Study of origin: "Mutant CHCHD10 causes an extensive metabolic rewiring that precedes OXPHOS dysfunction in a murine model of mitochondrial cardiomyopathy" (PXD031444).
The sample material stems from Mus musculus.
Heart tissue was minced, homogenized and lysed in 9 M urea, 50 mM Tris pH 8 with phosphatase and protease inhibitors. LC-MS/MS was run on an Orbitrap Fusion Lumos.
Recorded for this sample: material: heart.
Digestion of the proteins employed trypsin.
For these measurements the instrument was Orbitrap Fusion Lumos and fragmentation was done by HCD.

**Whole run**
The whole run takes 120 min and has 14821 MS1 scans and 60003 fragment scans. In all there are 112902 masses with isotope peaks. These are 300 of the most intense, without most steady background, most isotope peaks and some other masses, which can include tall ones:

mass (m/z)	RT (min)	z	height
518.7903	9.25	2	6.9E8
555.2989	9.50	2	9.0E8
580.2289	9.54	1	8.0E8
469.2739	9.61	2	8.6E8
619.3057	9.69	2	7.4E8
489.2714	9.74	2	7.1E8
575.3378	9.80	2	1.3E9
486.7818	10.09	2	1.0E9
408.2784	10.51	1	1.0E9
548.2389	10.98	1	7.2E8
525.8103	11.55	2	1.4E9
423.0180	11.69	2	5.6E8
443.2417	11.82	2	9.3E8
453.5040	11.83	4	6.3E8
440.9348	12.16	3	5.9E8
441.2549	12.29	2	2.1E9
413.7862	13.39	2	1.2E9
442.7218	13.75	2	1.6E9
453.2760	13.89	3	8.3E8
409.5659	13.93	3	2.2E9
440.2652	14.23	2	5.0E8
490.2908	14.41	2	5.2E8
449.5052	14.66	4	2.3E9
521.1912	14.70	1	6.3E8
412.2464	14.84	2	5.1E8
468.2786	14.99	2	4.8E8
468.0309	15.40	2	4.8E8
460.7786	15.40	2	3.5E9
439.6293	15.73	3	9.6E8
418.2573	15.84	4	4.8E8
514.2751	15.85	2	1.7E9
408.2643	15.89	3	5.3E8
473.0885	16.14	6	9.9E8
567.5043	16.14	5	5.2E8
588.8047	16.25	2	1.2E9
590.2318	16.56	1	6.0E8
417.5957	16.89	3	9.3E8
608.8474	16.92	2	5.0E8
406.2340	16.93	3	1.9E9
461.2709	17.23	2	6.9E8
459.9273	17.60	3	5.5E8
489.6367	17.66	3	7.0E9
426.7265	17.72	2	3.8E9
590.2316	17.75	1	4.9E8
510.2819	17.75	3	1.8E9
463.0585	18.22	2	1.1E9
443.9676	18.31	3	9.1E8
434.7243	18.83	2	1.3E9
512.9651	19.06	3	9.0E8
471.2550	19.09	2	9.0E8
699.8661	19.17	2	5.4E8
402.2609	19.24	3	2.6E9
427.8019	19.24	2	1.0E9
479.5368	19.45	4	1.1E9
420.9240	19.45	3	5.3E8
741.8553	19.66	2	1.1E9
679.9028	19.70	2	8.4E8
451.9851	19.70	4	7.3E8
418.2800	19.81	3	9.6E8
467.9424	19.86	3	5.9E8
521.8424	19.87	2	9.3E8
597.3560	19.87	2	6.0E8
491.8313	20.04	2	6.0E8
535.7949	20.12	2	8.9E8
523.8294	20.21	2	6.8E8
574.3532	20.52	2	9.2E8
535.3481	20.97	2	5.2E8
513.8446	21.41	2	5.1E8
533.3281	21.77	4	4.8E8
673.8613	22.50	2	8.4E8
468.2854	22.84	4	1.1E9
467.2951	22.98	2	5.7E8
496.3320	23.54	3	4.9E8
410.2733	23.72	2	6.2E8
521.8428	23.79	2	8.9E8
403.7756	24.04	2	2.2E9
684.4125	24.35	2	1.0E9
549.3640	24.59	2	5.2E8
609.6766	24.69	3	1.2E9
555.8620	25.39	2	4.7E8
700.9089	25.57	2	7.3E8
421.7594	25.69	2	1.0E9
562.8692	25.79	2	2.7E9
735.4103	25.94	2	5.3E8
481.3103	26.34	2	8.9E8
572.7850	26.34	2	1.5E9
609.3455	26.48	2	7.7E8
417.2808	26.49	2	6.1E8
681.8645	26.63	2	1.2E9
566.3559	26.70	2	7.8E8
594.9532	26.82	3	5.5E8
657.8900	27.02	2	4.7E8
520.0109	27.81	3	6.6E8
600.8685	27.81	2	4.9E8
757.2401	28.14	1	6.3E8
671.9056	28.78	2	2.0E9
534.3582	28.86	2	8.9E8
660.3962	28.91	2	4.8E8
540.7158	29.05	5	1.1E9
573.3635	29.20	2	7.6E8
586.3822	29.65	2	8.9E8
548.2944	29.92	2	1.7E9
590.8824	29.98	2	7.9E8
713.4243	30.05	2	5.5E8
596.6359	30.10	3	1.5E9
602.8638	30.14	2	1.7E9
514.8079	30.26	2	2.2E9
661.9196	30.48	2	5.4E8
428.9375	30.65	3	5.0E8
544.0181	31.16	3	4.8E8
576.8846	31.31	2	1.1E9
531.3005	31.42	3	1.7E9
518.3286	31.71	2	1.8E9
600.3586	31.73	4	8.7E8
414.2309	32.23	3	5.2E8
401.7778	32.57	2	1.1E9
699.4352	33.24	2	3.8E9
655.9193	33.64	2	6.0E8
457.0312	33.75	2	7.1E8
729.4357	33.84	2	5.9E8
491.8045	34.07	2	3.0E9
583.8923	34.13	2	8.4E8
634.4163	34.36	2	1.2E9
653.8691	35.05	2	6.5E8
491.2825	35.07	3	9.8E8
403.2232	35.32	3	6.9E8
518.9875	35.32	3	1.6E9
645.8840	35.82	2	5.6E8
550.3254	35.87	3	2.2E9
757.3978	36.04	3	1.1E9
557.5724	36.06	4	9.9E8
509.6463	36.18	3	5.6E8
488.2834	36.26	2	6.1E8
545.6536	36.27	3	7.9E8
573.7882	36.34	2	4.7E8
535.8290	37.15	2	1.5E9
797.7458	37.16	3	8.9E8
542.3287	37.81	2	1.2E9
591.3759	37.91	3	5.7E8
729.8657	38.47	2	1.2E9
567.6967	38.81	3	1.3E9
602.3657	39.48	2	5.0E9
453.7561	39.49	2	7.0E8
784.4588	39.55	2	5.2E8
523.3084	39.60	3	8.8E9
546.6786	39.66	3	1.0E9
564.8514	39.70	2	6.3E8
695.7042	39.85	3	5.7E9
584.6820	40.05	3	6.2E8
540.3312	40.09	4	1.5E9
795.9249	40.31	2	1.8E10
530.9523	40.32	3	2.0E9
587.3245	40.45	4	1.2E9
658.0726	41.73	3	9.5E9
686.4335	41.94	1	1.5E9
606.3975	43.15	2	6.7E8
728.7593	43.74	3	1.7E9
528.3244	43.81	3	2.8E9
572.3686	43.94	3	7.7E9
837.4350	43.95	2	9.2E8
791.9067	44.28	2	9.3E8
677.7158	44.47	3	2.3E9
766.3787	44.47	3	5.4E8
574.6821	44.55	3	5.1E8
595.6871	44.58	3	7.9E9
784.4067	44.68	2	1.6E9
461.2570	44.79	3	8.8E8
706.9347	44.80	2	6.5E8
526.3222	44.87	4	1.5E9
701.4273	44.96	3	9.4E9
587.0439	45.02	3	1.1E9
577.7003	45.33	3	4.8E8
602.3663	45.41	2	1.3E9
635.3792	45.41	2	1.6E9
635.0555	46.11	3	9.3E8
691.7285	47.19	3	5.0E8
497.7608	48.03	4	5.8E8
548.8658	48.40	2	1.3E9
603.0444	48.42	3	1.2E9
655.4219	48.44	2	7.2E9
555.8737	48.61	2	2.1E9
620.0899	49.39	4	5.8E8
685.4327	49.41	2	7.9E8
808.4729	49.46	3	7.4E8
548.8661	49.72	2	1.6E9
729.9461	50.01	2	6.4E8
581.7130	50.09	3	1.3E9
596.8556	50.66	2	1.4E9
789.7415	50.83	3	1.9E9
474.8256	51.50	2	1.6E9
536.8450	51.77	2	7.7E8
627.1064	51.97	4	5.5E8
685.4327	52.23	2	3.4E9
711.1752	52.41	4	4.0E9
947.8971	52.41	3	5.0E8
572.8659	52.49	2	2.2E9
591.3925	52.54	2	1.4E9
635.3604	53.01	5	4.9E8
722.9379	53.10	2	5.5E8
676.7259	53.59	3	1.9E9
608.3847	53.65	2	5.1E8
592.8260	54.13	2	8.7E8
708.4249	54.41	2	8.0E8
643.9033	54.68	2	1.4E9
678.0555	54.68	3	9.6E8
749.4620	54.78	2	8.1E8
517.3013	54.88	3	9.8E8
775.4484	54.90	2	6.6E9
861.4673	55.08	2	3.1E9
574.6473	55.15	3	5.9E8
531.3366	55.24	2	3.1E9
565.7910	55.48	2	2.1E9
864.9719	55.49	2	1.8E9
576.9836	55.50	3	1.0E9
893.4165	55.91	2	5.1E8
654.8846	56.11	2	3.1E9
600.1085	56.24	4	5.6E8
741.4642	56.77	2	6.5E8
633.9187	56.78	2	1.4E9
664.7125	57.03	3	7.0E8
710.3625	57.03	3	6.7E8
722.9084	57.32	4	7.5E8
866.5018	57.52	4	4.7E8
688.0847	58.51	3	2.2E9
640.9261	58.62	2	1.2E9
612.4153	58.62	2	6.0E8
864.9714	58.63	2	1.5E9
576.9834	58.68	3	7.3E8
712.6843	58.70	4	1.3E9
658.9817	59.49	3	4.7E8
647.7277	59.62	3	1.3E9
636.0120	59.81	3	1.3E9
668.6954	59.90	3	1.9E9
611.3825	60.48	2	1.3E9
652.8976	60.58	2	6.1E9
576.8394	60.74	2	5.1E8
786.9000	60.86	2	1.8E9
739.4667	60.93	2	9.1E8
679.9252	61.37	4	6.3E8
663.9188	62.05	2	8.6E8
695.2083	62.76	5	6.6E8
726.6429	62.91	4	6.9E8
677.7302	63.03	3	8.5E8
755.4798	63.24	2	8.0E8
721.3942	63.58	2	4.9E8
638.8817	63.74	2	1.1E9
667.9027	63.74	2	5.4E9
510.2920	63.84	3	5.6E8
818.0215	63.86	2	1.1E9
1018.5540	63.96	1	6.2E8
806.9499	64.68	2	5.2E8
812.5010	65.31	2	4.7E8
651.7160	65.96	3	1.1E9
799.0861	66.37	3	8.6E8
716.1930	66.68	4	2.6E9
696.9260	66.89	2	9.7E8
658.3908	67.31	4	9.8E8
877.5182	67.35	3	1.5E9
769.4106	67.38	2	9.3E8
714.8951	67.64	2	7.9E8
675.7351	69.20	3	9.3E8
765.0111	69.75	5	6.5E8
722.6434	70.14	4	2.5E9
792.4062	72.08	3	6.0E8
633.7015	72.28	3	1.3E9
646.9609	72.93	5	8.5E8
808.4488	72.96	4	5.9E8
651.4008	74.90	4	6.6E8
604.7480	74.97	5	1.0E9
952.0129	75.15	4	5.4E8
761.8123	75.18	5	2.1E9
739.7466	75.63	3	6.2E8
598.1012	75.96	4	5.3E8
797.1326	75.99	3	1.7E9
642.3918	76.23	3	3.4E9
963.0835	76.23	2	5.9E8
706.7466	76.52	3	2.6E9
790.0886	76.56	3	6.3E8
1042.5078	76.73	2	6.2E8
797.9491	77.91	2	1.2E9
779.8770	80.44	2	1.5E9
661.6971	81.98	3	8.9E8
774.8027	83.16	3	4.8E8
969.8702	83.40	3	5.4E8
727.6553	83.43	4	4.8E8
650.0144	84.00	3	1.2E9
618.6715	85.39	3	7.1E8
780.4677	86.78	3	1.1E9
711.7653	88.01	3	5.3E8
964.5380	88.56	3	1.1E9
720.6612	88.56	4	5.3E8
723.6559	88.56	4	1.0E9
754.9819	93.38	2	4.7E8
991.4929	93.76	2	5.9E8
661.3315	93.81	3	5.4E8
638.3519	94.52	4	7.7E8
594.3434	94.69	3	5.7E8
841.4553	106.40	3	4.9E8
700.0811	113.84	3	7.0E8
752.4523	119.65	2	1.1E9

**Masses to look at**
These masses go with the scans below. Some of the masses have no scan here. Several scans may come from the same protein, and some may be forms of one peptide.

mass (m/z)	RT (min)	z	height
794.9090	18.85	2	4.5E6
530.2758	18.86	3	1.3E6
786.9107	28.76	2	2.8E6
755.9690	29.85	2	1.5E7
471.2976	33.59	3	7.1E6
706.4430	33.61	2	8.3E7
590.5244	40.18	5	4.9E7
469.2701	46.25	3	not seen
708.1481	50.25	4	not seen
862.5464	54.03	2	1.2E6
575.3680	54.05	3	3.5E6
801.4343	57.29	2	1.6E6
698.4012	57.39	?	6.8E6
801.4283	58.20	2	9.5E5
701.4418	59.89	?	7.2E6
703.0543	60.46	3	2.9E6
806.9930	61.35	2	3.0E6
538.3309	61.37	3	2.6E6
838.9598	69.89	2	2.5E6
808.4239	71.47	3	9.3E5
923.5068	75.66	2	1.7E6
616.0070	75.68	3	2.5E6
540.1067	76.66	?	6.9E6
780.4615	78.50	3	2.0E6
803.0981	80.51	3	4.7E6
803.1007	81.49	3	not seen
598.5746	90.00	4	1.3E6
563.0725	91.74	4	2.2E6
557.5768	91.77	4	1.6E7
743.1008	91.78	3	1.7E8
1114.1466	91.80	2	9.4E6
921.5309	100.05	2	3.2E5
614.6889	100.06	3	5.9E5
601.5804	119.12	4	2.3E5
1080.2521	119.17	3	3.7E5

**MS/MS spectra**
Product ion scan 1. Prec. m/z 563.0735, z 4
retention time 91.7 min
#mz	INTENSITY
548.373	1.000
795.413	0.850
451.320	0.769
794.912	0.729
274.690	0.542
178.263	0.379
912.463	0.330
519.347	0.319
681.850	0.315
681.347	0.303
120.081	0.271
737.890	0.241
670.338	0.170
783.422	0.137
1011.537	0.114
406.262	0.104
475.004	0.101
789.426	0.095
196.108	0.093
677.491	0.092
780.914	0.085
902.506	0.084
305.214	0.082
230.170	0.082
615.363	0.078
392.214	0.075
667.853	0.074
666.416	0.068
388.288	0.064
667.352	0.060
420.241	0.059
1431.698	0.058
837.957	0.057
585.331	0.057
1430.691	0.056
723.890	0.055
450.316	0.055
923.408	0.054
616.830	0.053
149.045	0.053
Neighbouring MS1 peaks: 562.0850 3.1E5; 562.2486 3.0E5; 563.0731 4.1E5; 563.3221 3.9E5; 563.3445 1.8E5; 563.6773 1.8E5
Rank 1: (tmtpro)-TLFSSQIEELNLPK(tmtpro) + a sodium ion in place of a proton (+21.982 Da) (site open)
Confidence: low
Close rivals: nothing close
Source protein: Serine (or cysteine) peptidase inhibitor, clade A, member 3K (Serpina3k, A0A0R4J0I1), if the peptide is right
Interpreted peaks: 120.081 (imm(F)), 274.690 (y2 2+), 305.214 (intact tag), 406.262 (b1), 451.320 (y1), 519.347 (b2), 548.373 (y2), 666.416 (b3), 783.422 (y11-H2O 2+)

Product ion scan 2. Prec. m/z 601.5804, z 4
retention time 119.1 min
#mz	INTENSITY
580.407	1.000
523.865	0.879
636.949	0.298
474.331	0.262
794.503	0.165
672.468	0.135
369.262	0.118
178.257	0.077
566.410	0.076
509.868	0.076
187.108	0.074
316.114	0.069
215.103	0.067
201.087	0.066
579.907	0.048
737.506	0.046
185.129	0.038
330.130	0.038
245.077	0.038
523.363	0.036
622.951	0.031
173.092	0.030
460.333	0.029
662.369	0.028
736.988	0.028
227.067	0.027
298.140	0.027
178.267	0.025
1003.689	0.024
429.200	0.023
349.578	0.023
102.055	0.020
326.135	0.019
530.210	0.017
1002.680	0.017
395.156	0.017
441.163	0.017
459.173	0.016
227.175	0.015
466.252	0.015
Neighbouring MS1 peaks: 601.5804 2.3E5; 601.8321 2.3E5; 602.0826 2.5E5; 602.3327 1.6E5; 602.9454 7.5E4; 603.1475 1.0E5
Rank 1: (tmtpro)-IDEVAALIAATVHDVDHPGR
Confidence: very low
Close rivals: (tmtpro)-LDEVAALIAATVHDVDHPGR (very low)
Mass alone cannot separate the I and L versions.
Source protein: High affinity cAMP-specific and IBMX-insensitive 3',5'-cyclic phosphodiesterase 8A (Pde8a, O88502) (or a close relative), if the peptide is right
Interpreted peaks (top candidate): 102.055 (imm(E)), 466.252 (y4), 662.369 (b3)

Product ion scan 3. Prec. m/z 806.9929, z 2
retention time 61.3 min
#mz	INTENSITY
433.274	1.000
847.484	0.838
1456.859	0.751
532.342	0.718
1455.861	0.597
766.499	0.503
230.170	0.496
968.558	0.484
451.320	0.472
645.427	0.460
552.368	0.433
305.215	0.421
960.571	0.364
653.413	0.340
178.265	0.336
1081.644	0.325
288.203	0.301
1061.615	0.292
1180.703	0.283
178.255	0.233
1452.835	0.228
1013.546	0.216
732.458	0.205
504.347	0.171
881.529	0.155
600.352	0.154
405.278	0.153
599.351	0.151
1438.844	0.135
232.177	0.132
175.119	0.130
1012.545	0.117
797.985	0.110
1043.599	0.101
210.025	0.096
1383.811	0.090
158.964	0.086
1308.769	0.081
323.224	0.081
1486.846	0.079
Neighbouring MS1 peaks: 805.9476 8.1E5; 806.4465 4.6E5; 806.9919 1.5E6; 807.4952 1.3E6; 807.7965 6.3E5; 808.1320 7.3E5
Rank 1: (tmtpro)-QVLSDLTTK(tmtpro)
Confidence: high
Close rivals: nothing close
Source protein: Ufm1-specific protease 2 (Ufsp2, Q99K23)
Interpreted peaks: 305.215 (intact tag), 405.278 (a1), 433.274 (b1), 451.320 (y1), 504.347 (a2), 532.342 (b2), 552.368 (y2), 645.427 (b3), 653.413 (y3), 732.458 (b4), 766.499 (y4), 797.985 (p-H2O 2+), 847.484 (b5), 881.529 (y5), 960.571 (b6), 968.558 (y6), 1043.599 (b7-H2O), 1061.615 (b7), 1081.644 (y7), 1180.703 (y8)

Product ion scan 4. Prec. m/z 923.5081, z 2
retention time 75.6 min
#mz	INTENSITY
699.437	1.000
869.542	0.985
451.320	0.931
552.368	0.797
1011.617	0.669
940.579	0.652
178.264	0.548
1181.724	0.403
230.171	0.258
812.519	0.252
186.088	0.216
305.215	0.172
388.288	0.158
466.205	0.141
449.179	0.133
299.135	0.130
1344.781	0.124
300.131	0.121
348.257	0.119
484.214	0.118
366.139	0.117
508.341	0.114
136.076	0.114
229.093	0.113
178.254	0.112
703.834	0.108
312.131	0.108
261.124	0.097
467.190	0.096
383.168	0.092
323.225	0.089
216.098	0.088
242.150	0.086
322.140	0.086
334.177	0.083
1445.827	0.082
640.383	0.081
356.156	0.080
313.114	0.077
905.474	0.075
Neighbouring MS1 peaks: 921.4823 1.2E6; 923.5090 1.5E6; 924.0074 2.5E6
Rank 1: ANNTTYGLAAGLFTK(tmtpro)
Confidence: high
Close rivals: nothing close
Source protein: Aldehyde dehydrogenase 1A1 (Aldh1a1, P24549)
Interpreted peaks: 136.076 (imm(Y)), 186.088 (b2), 216.098 (internal NT), 229.093 (internal NN), 242.150 (internal GLA), 300.131 (b3), 305.215 (intact tag), 322.140 (internal TYG), 334.177 (internal YGL), 383.168 (b4-H2O), 451.320 (y1), 484.214 (b5-H2O), 552.368 (y2), 699.437 (y3), 812.519 (y4), 869.542 (y5), 940.579 (y6), 1011.617 (y7), 1181.724 (y9), 1344.781 (y10), 1445.827 (y11)

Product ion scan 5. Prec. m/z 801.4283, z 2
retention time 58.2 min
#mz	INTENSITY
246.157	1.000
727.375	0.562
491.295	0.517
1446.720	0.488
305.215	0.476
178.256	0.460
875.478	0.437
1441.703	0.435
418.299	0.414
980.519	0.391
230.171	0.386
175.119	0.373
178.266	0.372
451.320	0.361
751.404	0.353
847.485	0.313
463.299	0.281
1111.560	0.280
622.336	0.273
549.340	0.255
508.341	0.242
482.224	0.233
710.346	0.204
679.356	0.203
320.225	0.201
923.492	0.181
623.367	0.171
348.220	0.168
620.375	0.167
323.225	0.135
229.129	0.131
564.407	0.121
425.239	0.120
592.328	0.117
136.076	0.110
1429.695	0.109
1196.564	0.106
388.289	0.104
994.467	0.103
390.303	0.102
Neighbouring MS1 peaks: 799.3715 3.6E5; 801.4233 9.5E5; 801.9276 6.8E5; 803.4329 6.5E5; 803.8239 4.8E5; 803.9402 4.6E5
Rank 1: (tmtpro)-WMGPVPPTAN(deam)AR
Confidence: high
Close rivals: nothing close
Source protein: Glutathione S-transferase kappa 1 (Gstk1, Q9DCM2)
Interpreted peaks: 175.119 (y1), 229.129 (y2-NH3), 246.157 (y2), 305.215 (intact tag), 463.299 (a1), 482.224 (internal PPTAN(deam)), 491.295 (b1), 622.336 (b2), 679.356 (b3), 710.346 (y7-NH3), 727.375 (y7), 847.485 (a5), 875.478 (b5), 923.492 (y9), 980.519 (y10), 1111.560 (y11)

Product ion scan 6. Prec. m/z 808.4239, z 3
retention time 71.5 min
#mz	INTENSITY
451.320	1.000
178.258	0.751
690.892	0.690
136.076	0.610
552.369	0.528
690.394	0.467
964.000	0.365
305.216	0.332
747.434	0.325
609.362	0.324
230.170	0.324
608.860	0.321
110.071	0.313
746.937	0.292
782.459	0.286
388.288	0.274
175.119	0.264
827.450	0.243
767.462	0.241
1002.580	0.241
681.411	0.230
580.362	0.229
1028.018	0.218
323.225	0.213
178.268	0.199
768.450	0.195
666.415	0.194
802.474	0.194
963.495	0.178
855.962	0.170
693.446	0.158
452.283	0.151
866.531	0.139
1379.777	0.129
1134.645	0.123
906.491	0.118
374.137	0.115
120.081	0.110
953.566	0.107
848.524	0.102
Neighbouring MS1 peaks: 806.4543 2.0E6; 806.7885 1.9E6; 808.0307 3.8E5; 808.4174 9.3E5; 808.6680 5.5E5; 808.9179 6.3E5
Rank 1: (tmtpro)-FLTTVSM(ox)EQPEM(ox)LEK(tmtpro)
Confidence: fairly high
Close rivals: nothing close
Source protein: Glutathione S-transferase kappa 1 (Gstk1, Q9DCM2)
Interpreted peaks: 120.081 (imm(F)), 305.216 (intact tag), 374.137 (internal PEM(ox)), 451.320 (y1), 452.283 (b1), 580.362 (y2), 666.415 (b3), 693.446 (y3), 767.462 (b4), 848.524 (b5-H2O), 866.531 (b5), 953.566 (b6), 1002.580 (y6-CH4SO)

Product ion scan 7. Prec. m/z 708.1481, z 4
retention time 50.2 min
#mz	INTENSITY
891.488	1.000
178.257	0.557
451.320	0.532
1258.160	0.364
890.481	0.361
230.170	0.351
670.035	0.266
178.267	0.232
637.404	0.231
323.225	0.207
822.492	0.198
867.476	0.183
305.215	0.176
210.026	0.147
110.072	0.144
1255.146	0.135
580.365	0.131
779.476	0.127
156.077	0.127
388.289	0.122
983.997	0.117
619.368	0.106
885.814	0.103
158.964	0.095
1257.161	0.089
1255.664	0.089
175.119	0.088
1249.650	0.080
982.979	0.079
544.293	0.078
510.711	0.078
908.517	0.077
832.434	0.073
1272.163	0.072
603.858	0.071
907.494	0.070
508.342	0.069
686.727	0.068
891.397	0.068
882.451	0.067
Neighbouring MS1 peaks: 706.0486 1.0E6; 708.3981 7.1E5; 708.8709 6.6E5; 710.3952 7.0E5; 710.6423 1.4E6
Rank 1: (tmtpro)-ELEEK(tmtpro)EQERLDIEEK(tmtpro)
Confidence: fairly high
Close rivals: nothing close
Source protein: Kinesin-like protein KIF3A (Kif3a, P28741)
Interpreted peaks: 305.215 (intact tag), 451.320 (y1), 580.365 (y2), 603.858 (y7 2+), 619.368 (b5 2+), 670.035 (b11 3+), 822.492 (y4)

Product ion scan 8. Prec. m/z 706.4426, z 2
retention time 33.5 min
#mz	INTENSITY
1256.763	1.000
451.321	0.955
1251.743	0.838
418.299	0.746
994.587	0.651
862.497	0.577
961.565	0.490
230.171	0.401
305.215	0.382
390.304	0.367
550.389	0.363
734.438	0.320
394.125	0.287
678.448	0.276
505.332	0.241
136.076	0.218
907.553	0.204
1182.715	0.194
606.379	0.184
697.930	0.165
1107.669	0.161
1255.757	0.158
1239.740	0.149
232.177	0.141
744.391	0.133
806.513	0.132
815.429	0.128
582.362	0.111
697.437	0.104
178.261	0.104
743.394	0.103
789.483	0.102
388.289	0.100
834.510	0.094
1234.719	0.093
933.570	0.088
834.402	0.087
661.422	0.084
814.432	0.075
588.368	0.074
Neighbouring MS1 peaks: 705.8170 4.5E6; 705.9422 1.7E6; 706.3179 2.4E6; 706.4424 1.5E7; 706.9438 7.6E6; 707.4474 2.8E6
Rank 1: (tmtpro)-ISTQQVK(tmtpro)
Confidence: high
Close rivals: nothing close
Source protein: Glutathione S-transferase kappa 1 (Gstk1, Q9DCM2)
Interpreted peaks: 305.215 (intact tag), 390.304 (a1), 418.299 (b1), 451.321 (y1), 505.332 (b2), 550.389 (y2), 588.368 (b3-H2O), 606.379 (b3), 661.422 (y3-NH3), 678.448 (y3), 697.437 (p-H2O 2+), 697.930 (p-NH3 2+), 734.438 (b4), 789.483 (y4-NH3), 806.513 (y4), 862.497 (b5), 907.553 (y5), 933.570 (a6), 961.565 (b6), 994.587 (y6)

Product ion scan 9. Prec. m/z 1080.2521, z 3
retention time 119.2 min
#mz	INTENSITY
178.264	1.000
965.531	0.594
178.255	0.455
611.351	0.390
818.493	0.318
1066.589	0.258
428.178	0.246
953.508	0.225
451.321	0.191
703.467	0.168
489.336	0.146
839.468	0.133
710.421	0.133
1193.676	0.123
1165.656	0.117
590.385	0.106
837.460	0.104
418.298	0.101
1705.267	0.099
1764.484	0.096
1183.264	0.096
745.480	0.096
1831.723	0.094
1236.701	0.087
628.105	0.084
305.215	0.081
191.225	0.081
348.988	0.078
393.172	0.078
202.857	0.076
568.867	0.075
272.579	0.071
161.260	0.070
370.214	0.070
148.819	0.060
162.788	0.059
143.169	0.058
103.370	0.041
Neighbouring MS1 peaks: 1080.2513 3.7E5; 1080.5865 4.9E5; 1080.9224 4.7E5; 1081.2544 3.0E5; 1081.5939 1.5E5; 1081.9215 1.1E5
Rank 1: (tmtpro)-IATLDM(ox)PSDQIAANLQAVINEVC(cam)K(tmtpro)
Confidence: high
Close rivals: nothing close
Source protein: Large ribosomal subunit protein uL1m (Mrpl1, Q99N96)
Interpreted peaks: 305.215 (intact tag), 418.298 (b1), 428.178 (internal PSDQ), 451.321 (y1), 489.336 (b2), 590.385 (b3), 611.351 (y2), 703.467 (b4), 710.421 (y3), 818.493 (b5), 839.468 (y4), 953.508 (y5), 965.531 (b6), 1066.589 (y6), 1165.656 (y7), 1236.701 (y8)

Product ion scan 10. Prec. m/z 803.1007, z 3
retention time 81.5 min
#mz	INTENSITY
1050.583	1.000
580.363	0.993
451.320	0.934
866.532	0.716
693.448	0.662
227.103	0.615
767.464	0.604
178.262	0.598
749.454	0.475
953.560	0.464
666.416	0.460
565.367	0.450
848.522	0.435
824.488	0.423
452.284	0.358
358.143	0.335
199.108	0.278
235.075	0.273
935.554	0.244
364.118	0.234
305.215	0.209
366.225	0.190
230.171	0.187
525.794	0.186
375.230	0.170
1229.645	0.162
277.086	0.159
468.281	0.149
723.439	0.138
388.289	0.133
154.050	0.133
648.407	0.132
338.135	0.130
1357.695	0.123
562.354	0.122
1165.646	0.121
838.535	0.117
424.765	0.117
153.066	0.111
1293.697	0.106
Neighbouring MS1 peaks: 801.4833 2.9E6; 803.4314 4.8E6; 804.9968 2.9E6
Compared with scan 6, this peptide measures about 15.97 Da lighter. The peaks in common include that scan's b1, b3, b4, b5, b6, y1, y2 and y3.
Rank 1: (tmtpro)-FLTTVSM(ox)EQPEMLEK(tmtpro)
Confidence: high
Close rivals: nothing close
Source protein: Glutathione S-transferase kappa 1 (Gstk1, Q9DCM2)
Interpreted peaks: 199.108 (internal PE-CO), 227.103 (internal PE), 235.075 (internal SM(ox)), 277.086 (internal M(ox)E), 305.215 (intact tag), 358.143 (internal PEM), 364.118 (internal SM(ox)E), 451.320 (y1), 452.284 (b1), 525.794 (y6 2+), 562.354 (y2-H2O), 565.367 (b2), 580.363 (y2), 648.407 (b3-H2O), 666.416 (b3), 693.448 (y3), 749.454 (b4-H2O), 767.464 (b4), 824.488 (y4), 838.535 (a5), 848.522 (b5-H2O), 866.532 (b5), 935.554 (b6-H2O), 953.560 (b6), 1050.583 (y6), 1165.646 (b8-CH4SO), 1229.645 (b8), 1293.697 (b9-CH4SO), 1357.695 (b9)

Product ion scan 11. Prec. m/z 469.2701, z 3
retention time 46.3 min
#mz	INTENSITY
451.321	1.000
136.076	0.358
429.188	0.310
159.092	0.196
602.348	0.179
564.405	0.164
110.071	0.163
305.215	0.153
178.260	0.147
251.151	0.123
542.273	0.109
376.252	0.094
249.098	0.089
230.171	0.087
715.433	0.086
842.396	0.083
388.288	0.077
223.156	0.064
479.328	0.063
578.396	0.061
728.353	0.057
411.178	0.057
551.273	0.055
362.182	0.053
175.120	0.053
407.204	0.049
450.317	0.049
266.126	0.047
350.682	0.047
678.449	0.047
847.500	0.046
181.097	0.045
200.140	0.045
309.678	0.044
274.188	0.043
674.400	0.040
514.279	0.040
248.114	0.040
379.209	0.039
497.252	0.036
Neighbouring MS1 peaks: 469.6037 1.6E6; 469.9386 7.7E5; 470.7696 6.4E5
Rank 1: YQHLWNIK(tmtpro)
Confidence: high
Close rivals: nothing close
Source protein: Glutathione S-transferase kappa 1 (Gstk1, Q9DCM2)
Interpreted peaks: 110.071 (imm(H)), 136.076 (imm(Y)), 159.092 (imm(W)), 223.156 (internal HL-CO), 251.151 (internal HL), 266.126 (internal QH), 305.215 (intact tag), 379.209 (internal QHL), 411.178 (b3-H2O), 429.188 (b3), 451.321 (y1), 514.279 (a4), 542.273 (b4), 551.273 (internal HLWN), 564.405 (y2), 678.449 (y3), 728.353 (b5), 842.396 (b6), 847.500 (y4-NH3)

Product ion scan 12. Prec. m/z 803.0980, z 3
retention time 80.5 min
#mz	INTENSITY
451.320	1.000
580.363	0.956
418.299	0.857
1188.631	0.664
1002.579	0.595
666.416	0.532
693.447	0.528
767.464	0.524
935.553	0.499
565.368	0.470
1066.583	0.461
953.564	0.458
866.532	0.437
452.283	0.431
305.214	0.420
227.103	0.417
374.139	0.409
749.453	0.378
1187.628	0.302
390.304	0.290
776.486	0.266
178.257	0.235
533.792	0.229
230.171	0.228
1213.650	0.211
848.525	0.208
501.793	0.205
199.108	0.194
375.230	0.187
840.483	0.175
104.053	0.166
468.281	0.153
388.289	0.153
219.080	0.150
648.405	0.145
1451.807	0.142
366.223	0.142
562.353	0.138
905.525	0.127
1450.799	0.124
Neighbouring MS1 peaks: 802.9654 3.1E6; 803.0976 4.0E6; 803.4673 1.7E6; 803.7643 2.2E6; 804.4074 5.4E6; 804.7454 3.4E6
The same precursor as scan 10. A modification may sit on another residue here, which would move the fragments between the two sites. The peaks in common include scan 10's b2, b3, b4, b5, b6, y1, y2 and y3.
Rank 1: (tmtpro)-FLTTVSMEQPEM(ox)LEK(tmtpro)
Confidence: high
Close rivals: nothing close
Source protein: Glutathione S-transferase kappa 1 (Gstk1, Q9DCM2)
Interpreted peaks: 104.053 (imm(M)), 199.108 (internal PE-CO), 219.080 (internal SM), 227.103 (internal PE), 305.214 (intact tag), 374.139 (internal PEM(ox)), 451.320 (y1), 452.283 (b1), 501.793 (y6-CH4SO 2+), 533.792 (y6 2+), 562.353 (y2-H2O), 565.368 (b2), 580.363 (y2), 648.405 (b3-H2O), 666.416 (b3), 693.447 (y3), 749.453 (b4-H2O), 767.464 (b4), 776.486 (y4-CH4SO), 840.483 (y4), 848.525 (b5-H2O), 866.532 (b5), 905.525 (y5-CH4SO), 935.553 (b6-H2O), 953.564 (b6), 1002.579 (y6-CH4SO), 1066.583 (y6), 1213.650 (b8)

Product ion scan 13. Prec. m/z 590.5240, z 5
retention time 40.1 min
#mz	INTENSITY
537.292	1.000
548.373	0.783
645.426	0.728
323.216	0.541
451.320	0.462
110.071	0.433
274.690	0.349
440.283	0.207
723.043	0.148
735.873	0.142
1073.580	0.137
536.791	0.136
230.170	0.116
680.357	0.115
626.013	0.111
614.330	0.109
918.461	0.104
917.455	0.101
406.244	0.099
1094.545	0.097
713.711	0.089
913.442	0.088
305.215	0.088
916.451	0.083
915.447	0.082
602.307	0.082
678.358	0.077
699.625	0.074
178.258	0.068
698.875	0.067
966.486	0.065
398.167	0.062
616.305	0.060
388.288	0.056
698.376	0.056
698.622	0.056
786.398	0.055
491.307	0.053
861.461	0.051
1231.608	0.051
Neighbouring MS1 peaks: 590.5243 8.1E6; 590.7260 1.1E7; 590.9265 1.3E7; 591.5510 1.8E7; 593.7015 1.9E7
Rank 1: not identified

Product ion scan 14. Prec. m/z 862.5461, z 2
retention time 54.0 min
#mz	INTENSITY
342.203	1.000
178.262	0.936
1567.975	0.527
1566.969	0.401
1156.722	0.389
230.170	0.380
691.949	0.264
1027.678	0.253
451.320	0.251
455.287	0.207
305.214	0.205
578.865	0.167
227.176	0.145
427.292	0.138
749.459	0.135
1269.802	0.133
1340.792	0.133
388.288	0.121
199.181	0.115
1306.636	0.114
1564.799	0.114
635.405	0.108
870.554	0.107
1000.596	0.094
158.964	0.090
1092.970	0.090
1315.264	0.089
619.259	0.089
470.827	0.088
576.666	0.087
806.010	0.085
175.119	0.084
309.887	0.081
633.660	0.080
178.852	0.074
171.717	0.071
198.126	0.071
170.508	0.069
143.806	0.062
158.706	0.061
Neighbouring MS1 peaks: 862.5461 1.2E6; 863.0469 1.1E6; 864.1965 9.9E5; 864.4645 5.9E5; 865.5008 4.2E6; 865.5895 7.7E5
Rank 1: ILDLIESGK(tmtpro)K(tmtpro)
Confidence: high
Close rivals: nothing close
Source protein: Aldehyde dehydrogenase 1A1 (Aldh1a1, P24549)
Interpreted peaks: 199.181 (a2), 227.176 (b2), 305.214 (intact tag), 342.203 (b3), 427.292 (a4), 451.320 (y1), 455.287 (b4), 578.865 (y5 2+), 635.405 (y6 2+), 691.949 (y7 2+), 749.459 (y8 2+), 806.010 (y9 2+), 1027.678 (y4), 1156.722 (y5), 1269.802 (y6)

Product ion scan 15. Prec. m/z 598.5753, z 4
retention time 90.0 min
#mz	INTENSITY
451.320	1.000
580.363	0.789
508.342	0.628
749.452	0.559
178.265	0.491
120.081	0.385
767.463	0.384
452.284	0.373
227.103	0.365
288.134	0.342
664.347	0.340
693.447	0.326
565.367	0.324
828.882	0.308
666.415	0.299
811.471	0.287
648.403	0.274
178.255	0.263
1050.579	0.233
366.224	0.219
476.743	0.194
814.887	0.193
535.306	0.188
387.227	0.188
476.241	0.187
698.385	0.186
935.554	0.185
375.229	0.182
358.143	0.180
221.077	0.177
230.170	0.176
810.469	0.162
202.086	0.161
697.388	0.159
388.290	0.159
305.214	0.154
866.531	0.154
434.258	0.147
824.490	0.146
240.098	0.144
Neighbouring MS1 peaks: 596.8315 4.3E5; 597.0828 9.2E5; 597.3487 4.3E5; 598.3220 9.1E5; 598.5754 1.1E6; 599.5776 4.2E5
Against scan 12, this peptide measures about 16.00 Da lighter. Shared peaks include that scan's b1, b2, b3, b4, b5, y1, y2 and y3. Moved by the same mass: that scan's y4 to 824.490, y6 to 1050.579.
Rank 1: (tmtpro)-FLTTVSMEQPEMLEK(tmtpro)
Confidence: high
Close rivals: nothing close
Source protein: Glutathione S-transferase kappa 1 (Gstk1, Q9DCM2)
Interpreted peaks: 120.081 (imm(F)), 227.103 (internal PE), 305.214 (intact tag), 358.143 (internal PEM), 451.320 (y1), 452.284 (b1), 565.367 (b2), 580.363 (y2), 648.403 (b3-H2O), 666.415 (b3), 693.447 (y3), 749.452 (b4-H2O), 767.463 (b4), 824.490 (y4), 866.531 (b5), 935.554 (b6-H2O), 1050.579 (y6)

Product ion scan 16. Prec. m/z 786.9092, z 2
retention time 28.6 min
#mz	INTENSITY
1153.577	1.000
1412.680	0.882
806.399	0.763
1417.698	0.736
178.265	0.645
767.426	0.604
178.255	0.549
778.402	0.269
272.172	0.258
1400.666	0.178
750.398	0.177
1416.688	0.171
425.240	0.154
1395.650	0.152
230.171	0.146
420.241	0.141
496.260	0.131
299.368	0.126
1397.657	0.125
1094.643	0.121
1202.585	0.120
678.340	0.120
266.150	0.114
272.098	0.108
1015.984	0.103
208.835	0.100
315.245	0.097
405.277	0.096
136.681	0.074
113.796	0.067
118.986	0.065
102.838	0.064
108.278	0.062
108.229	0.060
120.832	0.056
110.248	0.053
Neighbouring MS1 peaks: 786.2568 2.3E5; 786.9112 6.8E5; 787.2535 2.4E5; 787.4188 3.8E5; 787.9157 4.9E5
Rank 1: (tmtpro)-DSGNQPPAMVPR
Confidence: fairly high
Close rivals: nothing close
Source protein: Glutathione S-transferase kappa 1 (Gstk1, Q9DCM2)
Interpreted peaks: 266.150 (internal PPA), 272.172 (y2), 420.241 (b1), 496.260 (internal PPAMV), 678.340 (b4), 750.398 (y7-NH3), 767.426 (y7), 778.402 (p-NH3 2+), 806.399 (b5), 1153.577 (y11), 1202.585 (b9)

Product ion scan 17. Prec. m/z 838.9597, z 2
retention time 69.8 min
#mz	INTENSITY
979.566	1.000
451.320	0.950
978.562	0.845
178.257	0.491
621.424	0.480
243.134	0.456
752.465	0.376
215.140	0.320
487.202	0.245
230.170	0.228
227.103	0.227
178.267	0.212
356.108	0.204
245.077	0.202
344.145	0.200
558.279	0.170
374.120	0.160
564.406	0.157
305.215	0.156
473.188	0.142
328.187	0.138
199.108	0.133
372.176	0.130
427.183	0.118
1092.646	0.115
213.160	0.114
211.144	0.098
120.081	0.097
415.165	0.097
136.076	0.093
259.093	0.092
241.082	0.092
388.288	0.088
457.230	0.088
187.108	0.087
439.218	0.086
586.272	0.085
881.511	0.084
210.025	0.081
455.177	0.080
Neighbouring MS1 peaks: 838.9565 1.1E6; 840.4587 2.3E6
Rank 1: LEEDVLPEMGIK(tmtpro)
Confidence: high
Close rivals: nothing close
Source protein: Serine (or cysteine) peptidase inhibitor, clade A, member 3K (Serpina3k, A0A0R4J0I1)
Interpreted peaks: 199.108 (internal PE-CO), 211.144 (internal LP), 213.160 (internal VL), 215.140 (a2), 227.103 (internal PE), 241.082 (internal EE-H2O), 243.134 (b2), 245.077 (internal ED), 259.093 (internal EE), 305.215 (intact tag), 328.187 (internal DVL), 344.145 (internal EDV), 356.108 (internal EED-H2O), 372.176 (b3), 374.120 (internal EED), 415.165 (internal PEMG), 451.320 (y1), 457.230 (internal EDVL), 473.188 (internal EEDV), 487.202 (b4), 558.279 (a5), 564.406 (y2), 586.272 (b5), 621.424 (y3), 752.465 (y4), 881.511 (y5), 978.562 (y6), 979.566 (y6 isotope)

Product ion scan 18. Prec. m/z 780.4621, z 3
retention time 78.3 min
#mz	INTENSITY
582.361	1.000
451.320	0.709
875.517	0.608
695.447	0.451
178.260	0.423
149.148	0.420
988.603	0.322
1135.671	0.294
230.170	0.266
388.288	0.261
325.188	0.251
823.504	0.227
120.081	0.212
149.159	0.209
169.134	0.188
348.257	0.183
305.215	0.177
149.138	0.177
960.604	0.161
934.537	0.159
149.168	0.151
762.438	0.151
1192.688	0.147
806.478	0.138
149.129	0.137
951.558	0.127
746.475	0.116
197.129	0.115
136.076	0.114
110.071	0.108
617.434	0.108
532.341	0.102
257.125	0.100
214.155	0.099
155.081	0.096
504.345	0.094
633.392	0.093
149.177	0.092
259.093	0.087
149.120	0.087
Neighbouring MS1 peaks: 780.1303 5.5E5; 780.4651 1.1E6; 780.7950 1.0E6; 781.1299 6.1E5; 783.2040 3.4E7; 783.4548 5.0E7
Rank 1: IAK(tmtpro)EEIFGPVQQIMK(tmtpro)
Confidence: high
Close rivals: nothing close
Source protein: Aldehyde dehydrogenase 1A1 (Aldh1a1, P24549) (or a close relative)
Interpreted peaks: 120.081 (imm(F)), 155.081 (internal GP), 169.134 (internal PV-CO), 197.129 (internal PV), 257.125 (internal QQ), 259.093 (internal EE), 305.215 (intact tag), 325.188 (internal PVQ), 451.320 (y1), 504.345 (internal AK(tmtpro)), 582.361 (y2), 617.434 (b3), 633.392 (internal AK(tmtpro)E), 695.447 (y3), 746.475 (b4), 762.438 (internal AK(tmtpro)EE), 806.478 (y4-NH3), 823.504 (y4), 875.517 (b5), 934.537 (y5-NH3), 951.558 (y5), 960.604 (a6), 988.603 (b6), 1135.671 (b7), 1192.688 (b8)

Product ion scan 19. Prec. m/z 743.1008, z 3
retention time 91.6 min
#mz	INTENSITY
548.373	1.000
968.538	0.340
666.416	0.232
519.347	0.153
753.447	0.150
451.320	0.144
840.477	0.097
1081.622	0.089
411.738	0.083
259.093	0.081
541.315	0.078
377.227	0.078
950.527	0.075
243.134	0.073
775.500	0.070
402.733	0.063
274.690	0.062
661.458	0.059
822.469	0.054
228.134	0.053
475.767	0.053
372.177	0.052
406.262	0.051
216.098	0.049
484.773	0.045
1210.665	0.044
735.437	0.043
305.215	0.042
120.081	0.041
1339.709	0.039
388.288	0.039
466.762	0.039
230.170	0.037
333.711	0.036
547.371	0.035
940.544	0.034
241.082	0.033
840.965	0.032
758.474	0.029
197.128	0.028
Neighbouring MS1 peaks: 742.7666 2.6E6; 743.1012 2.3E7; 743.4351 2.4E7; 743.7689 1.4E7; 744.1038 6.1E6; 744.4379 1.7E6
Rank 1: (tmtpro)-TLFSSQIEELNLPK(tmtpro)
Confidence: high
Close rivals: nothing close
Source protein: Serine (or cysteine) peptidase inhibitor, clade A, member 3K (Serpina3k, A0A0R4J0I1)
Interpreted peaks: 120.081 (imm(F)), 216.098 (internal SQ), 228.134 (internal LN), 241.082 (internal EE-H2O), 243.134 (internal IE), 259.093 (internal EE), 274.690 (y2 2+), 305.215 (intact tag), 372.177 (internal IEE), 406.262 (b1), 451.320 (y1), 519.347 (b2), 548.373 (y2), 661.458 (y3), 666.416 (b3), 735.437 (b4-H2O), 753.447 (b4), 758.474 (y4-NH3), 775.500 (y4), 822.469 (b5-H2O), 840.477 (b5), 940.544 (a6), 950.527 (b6-H2O), 968.538 (b6), 1081.622 (b7), 1210.665 (b8), 1339.709 (b9)

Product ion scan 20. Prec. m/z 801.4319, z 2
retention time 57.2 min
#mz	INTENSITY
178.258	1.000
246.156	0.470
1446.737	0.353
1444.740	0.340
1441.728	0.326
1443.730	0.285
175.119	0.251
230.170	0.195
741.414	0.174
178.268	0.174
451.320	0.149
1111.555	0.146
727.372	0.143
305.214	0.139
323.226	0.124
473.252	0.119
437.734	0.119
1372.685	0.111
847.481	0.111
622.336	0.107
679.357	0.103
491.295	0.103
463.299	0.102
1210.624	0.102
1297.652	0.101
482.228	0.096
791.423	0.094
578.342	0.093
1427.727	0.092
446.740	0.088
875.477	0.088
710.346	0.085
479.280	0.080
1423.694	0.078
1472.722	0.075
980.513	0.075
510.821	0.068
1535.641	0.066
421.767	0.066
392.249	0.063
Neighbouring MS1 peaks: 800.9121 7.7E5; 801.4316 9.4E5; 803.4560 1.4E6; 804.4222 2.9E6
The same precursor as scan 5. Recurring here: that scan's b2, b3, b5, y1, y2, y7, y10 and y11.
Rank 1: (tmtpro)-WMGPVPPTAN(deam)AR
Confidence: fairly high
Close rivals: nothing close
Source protein: Glutathione S-transferase kappa 1 (Gstk1, Q9DCM2)
Interpreted peaks: 175.119 (y1), 246.156 (y2), 305.214 (intact tag), 463.299 (a1), 482.228 (internal PPTAN(deam)), 491.295 (b1), 622.336 (b2), 679.357 (b3), 710.346 (y7-NH3), 727.372 (y7), 847.481 (a5), 875.477 (b5), 980.513 (y10), 1111.555 (y11), 1427.727 (b11)

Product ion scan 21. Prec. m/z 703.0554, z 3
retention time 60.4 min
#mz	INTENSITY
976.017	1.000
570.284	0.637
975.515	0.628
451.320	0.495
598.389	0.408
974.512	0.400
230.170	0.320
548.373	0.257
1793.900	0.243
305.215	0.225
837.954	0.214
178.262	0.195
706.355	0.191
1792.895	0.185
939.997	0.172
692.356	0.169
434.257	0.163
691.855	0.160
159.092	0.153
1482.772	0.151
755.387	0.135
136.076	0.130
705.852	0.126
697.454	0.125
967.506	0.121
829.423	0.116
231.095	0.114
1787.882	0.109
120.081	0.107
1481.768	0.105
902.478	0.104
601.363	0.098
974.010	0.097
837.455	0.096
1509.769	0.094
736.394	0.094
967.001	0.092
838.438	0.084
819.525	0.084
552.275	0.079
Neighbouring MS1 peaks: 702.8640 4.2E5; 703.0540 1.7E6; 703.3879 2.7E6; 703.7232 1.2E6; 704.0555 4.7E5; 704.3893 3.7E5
Rank 1: (tmtpro)-EYRPETGSWVFK(tmtpro)
Confidence: fairly high
Close rivals: nothing close
Source protein: Nuclear pore complex protein Nup98-Nup96 (Nup98, Q6PFD9)
Interpreted peaks: 120.081 (imm(F)), 136.076 (imm(Y)), 159.092 (imm(W)), 305.215 (intact tag), 434.257 (b1), 451.320 (y1), 598.389 (y2), 697.454 (y3), 705.852 (b9 2+), 706.355 (b9 2+ isotope), 736.394 (b3-NH3), 755.387 (b10 2+), 837.455 (y11 2+), 1481.768 (a10), 1482.772 (a10 isotope), 1509.769 (b10)

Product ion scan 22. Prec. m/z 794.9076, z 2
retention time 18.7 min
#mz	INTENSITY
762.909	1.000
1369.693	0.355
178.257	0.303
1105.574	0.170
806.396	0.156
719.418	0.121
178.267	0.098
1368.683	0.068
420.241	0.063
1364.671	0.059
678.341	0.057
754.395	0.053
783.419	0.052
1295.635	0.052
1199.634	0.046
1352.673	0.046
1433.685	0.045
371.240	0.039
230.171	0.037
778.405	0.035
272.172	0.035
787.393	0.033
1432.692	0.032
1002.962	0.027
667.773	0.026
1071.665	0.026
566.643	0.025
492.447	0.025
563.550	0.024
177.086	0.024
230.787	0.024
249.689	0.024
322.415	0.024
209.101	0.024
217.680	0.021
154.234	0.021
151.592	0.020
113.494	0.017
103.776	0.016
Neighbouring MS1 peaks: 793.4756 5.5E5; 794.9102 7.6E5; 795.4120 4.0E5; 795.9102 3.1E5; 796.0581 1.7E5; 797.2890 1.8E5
Relative to scan 16, this peptide measures about 16.00 Da heavier. Shared peaks include that scan's b1, b4, b5 and y2. Moved by the same mass: scan 16's y7 to 783.419.
Rank 1: (tmtpro)-DSGNQPPAM(ox)VPR
Confidence: fairly high
Close rivals: nothing close
Source protein: Glutathione S-transferase kappa 1 (Gstk1, Q9DCM2)
Interpreted peaks: 272.172 (y2), 371.240 (y3), 420.241 (b1), 678.341 (b4), 719.418 (y7-CH4SO), 762.909 (p-CH4SO 2+), 778.405 (a5), 783.419 (y7), 806.396 (b5), 1105.574 (y11-CH4SO)

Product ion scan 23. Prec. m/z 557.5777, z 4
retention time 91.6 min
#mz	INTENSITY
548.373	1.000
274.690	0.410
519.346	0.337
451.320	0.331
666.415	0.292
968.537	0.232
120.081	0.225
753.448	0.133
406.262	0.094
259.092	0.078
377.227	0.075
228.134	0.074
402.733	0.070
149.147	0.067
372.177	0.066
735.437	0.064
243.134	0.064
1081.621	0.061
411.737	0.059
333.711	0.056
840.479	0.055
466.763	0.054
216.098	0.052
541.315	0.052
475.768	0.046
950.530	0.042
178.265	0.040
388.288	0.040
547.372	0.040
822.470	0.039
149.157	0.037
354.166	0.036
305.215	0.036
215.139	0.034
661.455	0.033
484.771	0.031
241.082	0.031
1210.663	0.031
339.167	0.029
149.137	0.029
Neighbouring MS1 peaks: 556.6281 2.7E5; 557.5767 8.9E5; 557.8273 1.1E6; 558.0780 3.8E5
Same neutral mass as scan 19, at another charge and at about the same time. Recurring here: scan 19's b5, b6, b7, b8, y1, y2, y2 2+ and y3.
Rank 1: (tmtpro)-TLFSSQIEELNLPK(tmtpro)
Confidence: high
Close rivals: nothing close
Source protein: Serine (or cysteine) peptidase inhibitor, clade A, member 3K (Serpina3k, A0A0R4J0I1)
Interpreted peaks: 120.081 (imm(F)), 215.139 (internal IE-CO), 216.098 (internal SQ), 228.134 (internal LN), 241.082 (internal EE-H2O), 243.134 (internal IE), 259.092 (internal EE), 274.690 (y2 2+), 305.215 (intact tag), 354.166 (internal IEE-H2O), 372.177 (internal IEE), 406.262 (b1), 451.320 (y1), 519.346 (b2), 548.373 (y2), 661.455 (y3), 666.415 (b3), 735.437 (b4-H2O), 753.448 (b4), 822.470 (b5-H2O), 840.479 (b5), 950.530 (b6-H2O), 968.537 (b6), 1081.621 (b7), 1210.663 (b8)

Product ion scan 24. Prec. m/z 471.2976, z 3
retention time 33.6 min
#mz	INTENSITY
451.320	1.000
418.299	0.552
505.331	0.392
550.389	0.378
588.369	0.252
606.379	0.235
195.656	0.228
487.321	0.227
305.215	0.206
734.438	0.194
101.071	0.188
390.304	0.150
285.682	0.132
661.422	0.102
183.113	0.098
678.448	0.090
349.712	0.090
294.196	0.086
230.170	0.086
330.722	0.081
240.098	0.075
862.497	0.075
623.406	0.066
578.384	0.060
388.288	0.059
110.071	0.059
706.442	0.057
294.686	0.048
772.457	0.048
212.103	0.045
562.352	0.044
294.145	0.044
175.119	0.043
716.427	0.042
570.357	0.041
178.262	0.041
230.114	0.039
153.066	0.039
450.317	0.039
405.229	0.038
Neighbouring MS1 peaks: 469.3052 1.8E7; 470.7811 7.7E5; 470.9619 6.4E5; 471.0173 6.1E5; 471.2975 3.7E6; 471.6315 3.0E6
Same neutral mass as scan 8, at another charge and at about the same time. The peaks in common include scan 8's b1, b2, b3, b4, b5, y1, y2 and y3.
Rank 1: (tmtpro)-ISTQQVK(tmtpro)
Confidence: high
Close rivals: nothing close
Source protein: Glutathione S-transferase kappa 1 (Gstk1, Q9DCM2)
Interpreted peaks: 101.071 (imm(Q)), 212.103 (internal TQ-H2O), 230.114 (internal TQ), 305.215 (intact tag), 390.304 (a1), 418.299 (b1), 451.320 (y1), 487.321 (b2-H2O), 505.331 (b2), 550.389 (y2), 578.384 (a3), 588.369 (b3-H2O), 606.379 (b3), 661.422 (y3-NH3), 678.448 (y3), 706.442 (p 2+), 716.427 (b4-H2O), 734.438 (b4), 862.497 (b5)

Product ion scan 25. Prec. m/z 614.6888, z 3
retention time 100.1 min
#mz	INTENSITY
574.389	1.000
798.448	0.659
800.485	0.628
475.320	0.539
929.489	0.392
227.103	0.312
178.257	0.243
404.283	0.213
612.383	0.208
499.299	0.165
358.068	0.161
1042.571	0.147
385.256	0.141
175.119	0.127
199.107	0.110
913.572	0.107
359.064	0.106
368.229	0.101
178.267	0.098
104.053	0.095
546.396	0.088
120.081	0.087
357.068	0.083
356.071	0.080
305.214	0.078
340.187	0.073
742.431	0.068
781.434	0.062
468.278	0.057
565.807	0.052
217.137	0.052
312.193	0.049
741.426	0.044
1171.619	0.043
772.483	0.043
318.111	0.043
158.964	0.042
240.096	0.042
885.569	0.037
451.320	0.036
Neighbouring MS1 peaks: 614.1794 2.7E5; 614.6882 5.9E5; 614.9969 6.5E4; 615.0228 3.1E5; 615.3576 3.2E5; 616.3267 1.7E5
Rank 1: (tmtpro)-VAVPEIMGELNPLR
Confidence: high
Close rivals: nothing close
Source protein: Large ribosomal subunit protein uL1m (Mrpl1, Q99N96)
Interpreted peaks: 104.053 (imm(M)), 175.119 (y1), 199.107 (internal PE-CO), 227.103 (internal PE), 305.214 (intact tag), 318.111 (internal MGE), 340.187 (internal PEI), 368.229 (y3-NH3), 385.256 (y3), 404.283 (b1), 475.320 (b2), 499.299 (y4), 546.396 (a3), 574.389 (b3), 612.383 (y5), 741.426 (y6), 798.448 (y7), 800.485 (b5), 885.569 (a6), 913.572 (b6), 929.489 (y8), 1042.571 (y9), 1171.619 (y10)

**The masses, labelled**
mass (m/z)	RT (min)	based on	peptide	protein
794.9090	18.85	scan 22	(tmtpro)-DSGNQPPAM(ox)VPR	Gstk1
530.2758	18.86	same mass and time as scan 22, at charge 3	(tmtpro)-DSGNQPPAM(ox)VPR	Gstk1
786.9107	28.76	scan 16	(tmtpro)-DSGNQPPAMVPR	Gstk1
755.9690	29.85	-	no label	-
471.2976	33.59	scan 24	(tmtpro)-ISTQQVK(tmtpro)	Gstk1
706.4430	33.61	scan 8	(tmtpro)-ISTQQVK(tmtpro)	Gstk1
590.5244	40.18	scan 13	no label	-
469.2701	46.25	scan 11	YQHLWNIK(tmtpro)	Gstk1
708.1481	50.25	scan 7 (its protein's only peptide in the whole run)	(tmtpro)-ELEEK(tmtpro)EQERLDIEEK(tmtpro)	Kif3a (rests on one peptide)
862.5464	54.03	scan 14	ILDLIESGK(tmtpro)K(tmtpro)	Aldh1a1
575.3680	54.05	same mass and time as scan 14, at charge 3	ILDLIESGK(tmtpro)K(tmtpro)	Aldh1a1
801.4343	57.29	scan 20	(tmtpro)-WMGPVPPTAN(deam)AR	Gstk1
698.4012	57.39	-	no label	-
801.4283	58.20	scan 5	(tmtpro)-WMGPVPPTAN(deam)AR	Gstk1
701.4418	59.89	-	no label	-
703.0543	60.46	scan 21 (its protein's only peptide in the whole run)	(tmtpro)-EYRPETGSWVFK(tmtpro)	Nup98 (rests on one peptide)
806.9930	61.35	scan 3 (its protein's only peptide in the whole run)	(tmtpro)-QVLSDLTTK(tmtpro)	Ufsp2 (rests on one peptide)
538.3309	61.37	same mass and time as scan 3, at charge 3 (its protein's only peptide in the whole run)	(tmtpro)-QVLSDLTTK(tmtpro)	Ufsp2 (rests on one peptide)
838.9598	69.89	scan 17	LEEDVLPEMGIK(tmtpro)	Serpina3k
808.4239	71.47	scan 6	(tmtpro)-FLTTVSM(ox)EQPEM(ox)LEK(tmtpro)	Gstk1
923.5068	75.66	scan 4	ANNTTYGLAAGLFTK(tmtpro)	Aldh1a1
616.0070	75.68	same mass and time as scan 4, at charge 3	ANNTTYGLAAGLFTK(tmtpro)	Aldh1a1
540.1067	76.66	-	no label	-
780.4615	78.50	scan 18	IAK(tmtpro)EEIFGPVQQIMK(tmtpro)	Aldh1a1 (or a close relative)
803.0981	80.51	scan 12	(tmtpro)-FLTTVSMEQPEM(ox)LEK(tmtpro)	Gstk1
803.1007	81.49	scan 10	(tmtpro)-FLTTVSM(ox)EQPEMLEK(tmtpro)	Gstk1
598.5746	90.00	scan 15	(tmtpro)-FLTTVSMEQPEMLEK(tmtpro)	Gstk1
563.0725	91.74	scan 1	(tmtpro)-TLFSSQIEELNLPK(tmtpro) plus a sodium ion in place of a proton (+21.982 Da), site not determined (only a guess)	Serpina3k, if the peptide is right
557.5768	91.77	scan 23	(tmtpro)-TLFSSQIEELNLPK(tmtpro)	Serpina3k
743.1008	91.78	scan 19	(tmtpro)-TLFSSQIEELNLPK(tmtpro)	Serpina3k
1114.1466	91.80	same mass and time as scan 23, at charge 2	(tmtpro)-TLFSSQIEELNLPK(tmtpro)	Serpina3k
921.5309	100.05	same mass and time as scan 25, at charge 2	(tmtpro)-VAVPEIMGELNPLR	Mrpl1
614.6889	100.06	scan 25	(tmtpro)-VAVPEIMGELNPLR	Mrpl1
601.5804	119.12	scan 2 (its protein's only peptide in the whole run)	(tmtpro)-IDEVAALIAATVHDVDHPGR (only a guess)	Pde8a (or a close relative), if the peptide is right (rests on one peptide)
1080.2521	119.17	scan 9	(tmtpro)-IATLDM(ox)PSDQIAANLQAVINEVC(cam)K(tmtpro)	Mrpl1

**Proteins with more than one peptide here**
- Scans 4, 14 and 18: 3 peptides of Aldehyde dehydrogenase 1A1 (Aldh1a1, P24549). These scans cover residues 354-363, 396-410 and 421-435 of its 501 residues. 1 of the peptides could also come from a close relative.
- Scans 5, 6, 8, 10, 11, 12, 15, 16, 20, 22 and 24: 5 peptides of Glutathione S-transferase kappa 1 (Gstk1, Q9DCM2). These scans cover residues 29-36, 50-61, 102-116, 159-165 and 214-225 of its 226 residues.
- Scans 9 and 25: 2 peptides of Large ribosomal subunit protein uL1m (Mrpl1, Q99N96). These scans cover residues 203-216 and 262-285 of its 336 residues.
- Scans 17, 19 and 23: 2 peptides of Serine (or cysteine) peptidase inhibitor, clade A, member 3K (Serpina3k, A0A0R4J0I1). These scans cover residues 301-314 and 323-334 of its 418 residues. Scan 1 may belong here too.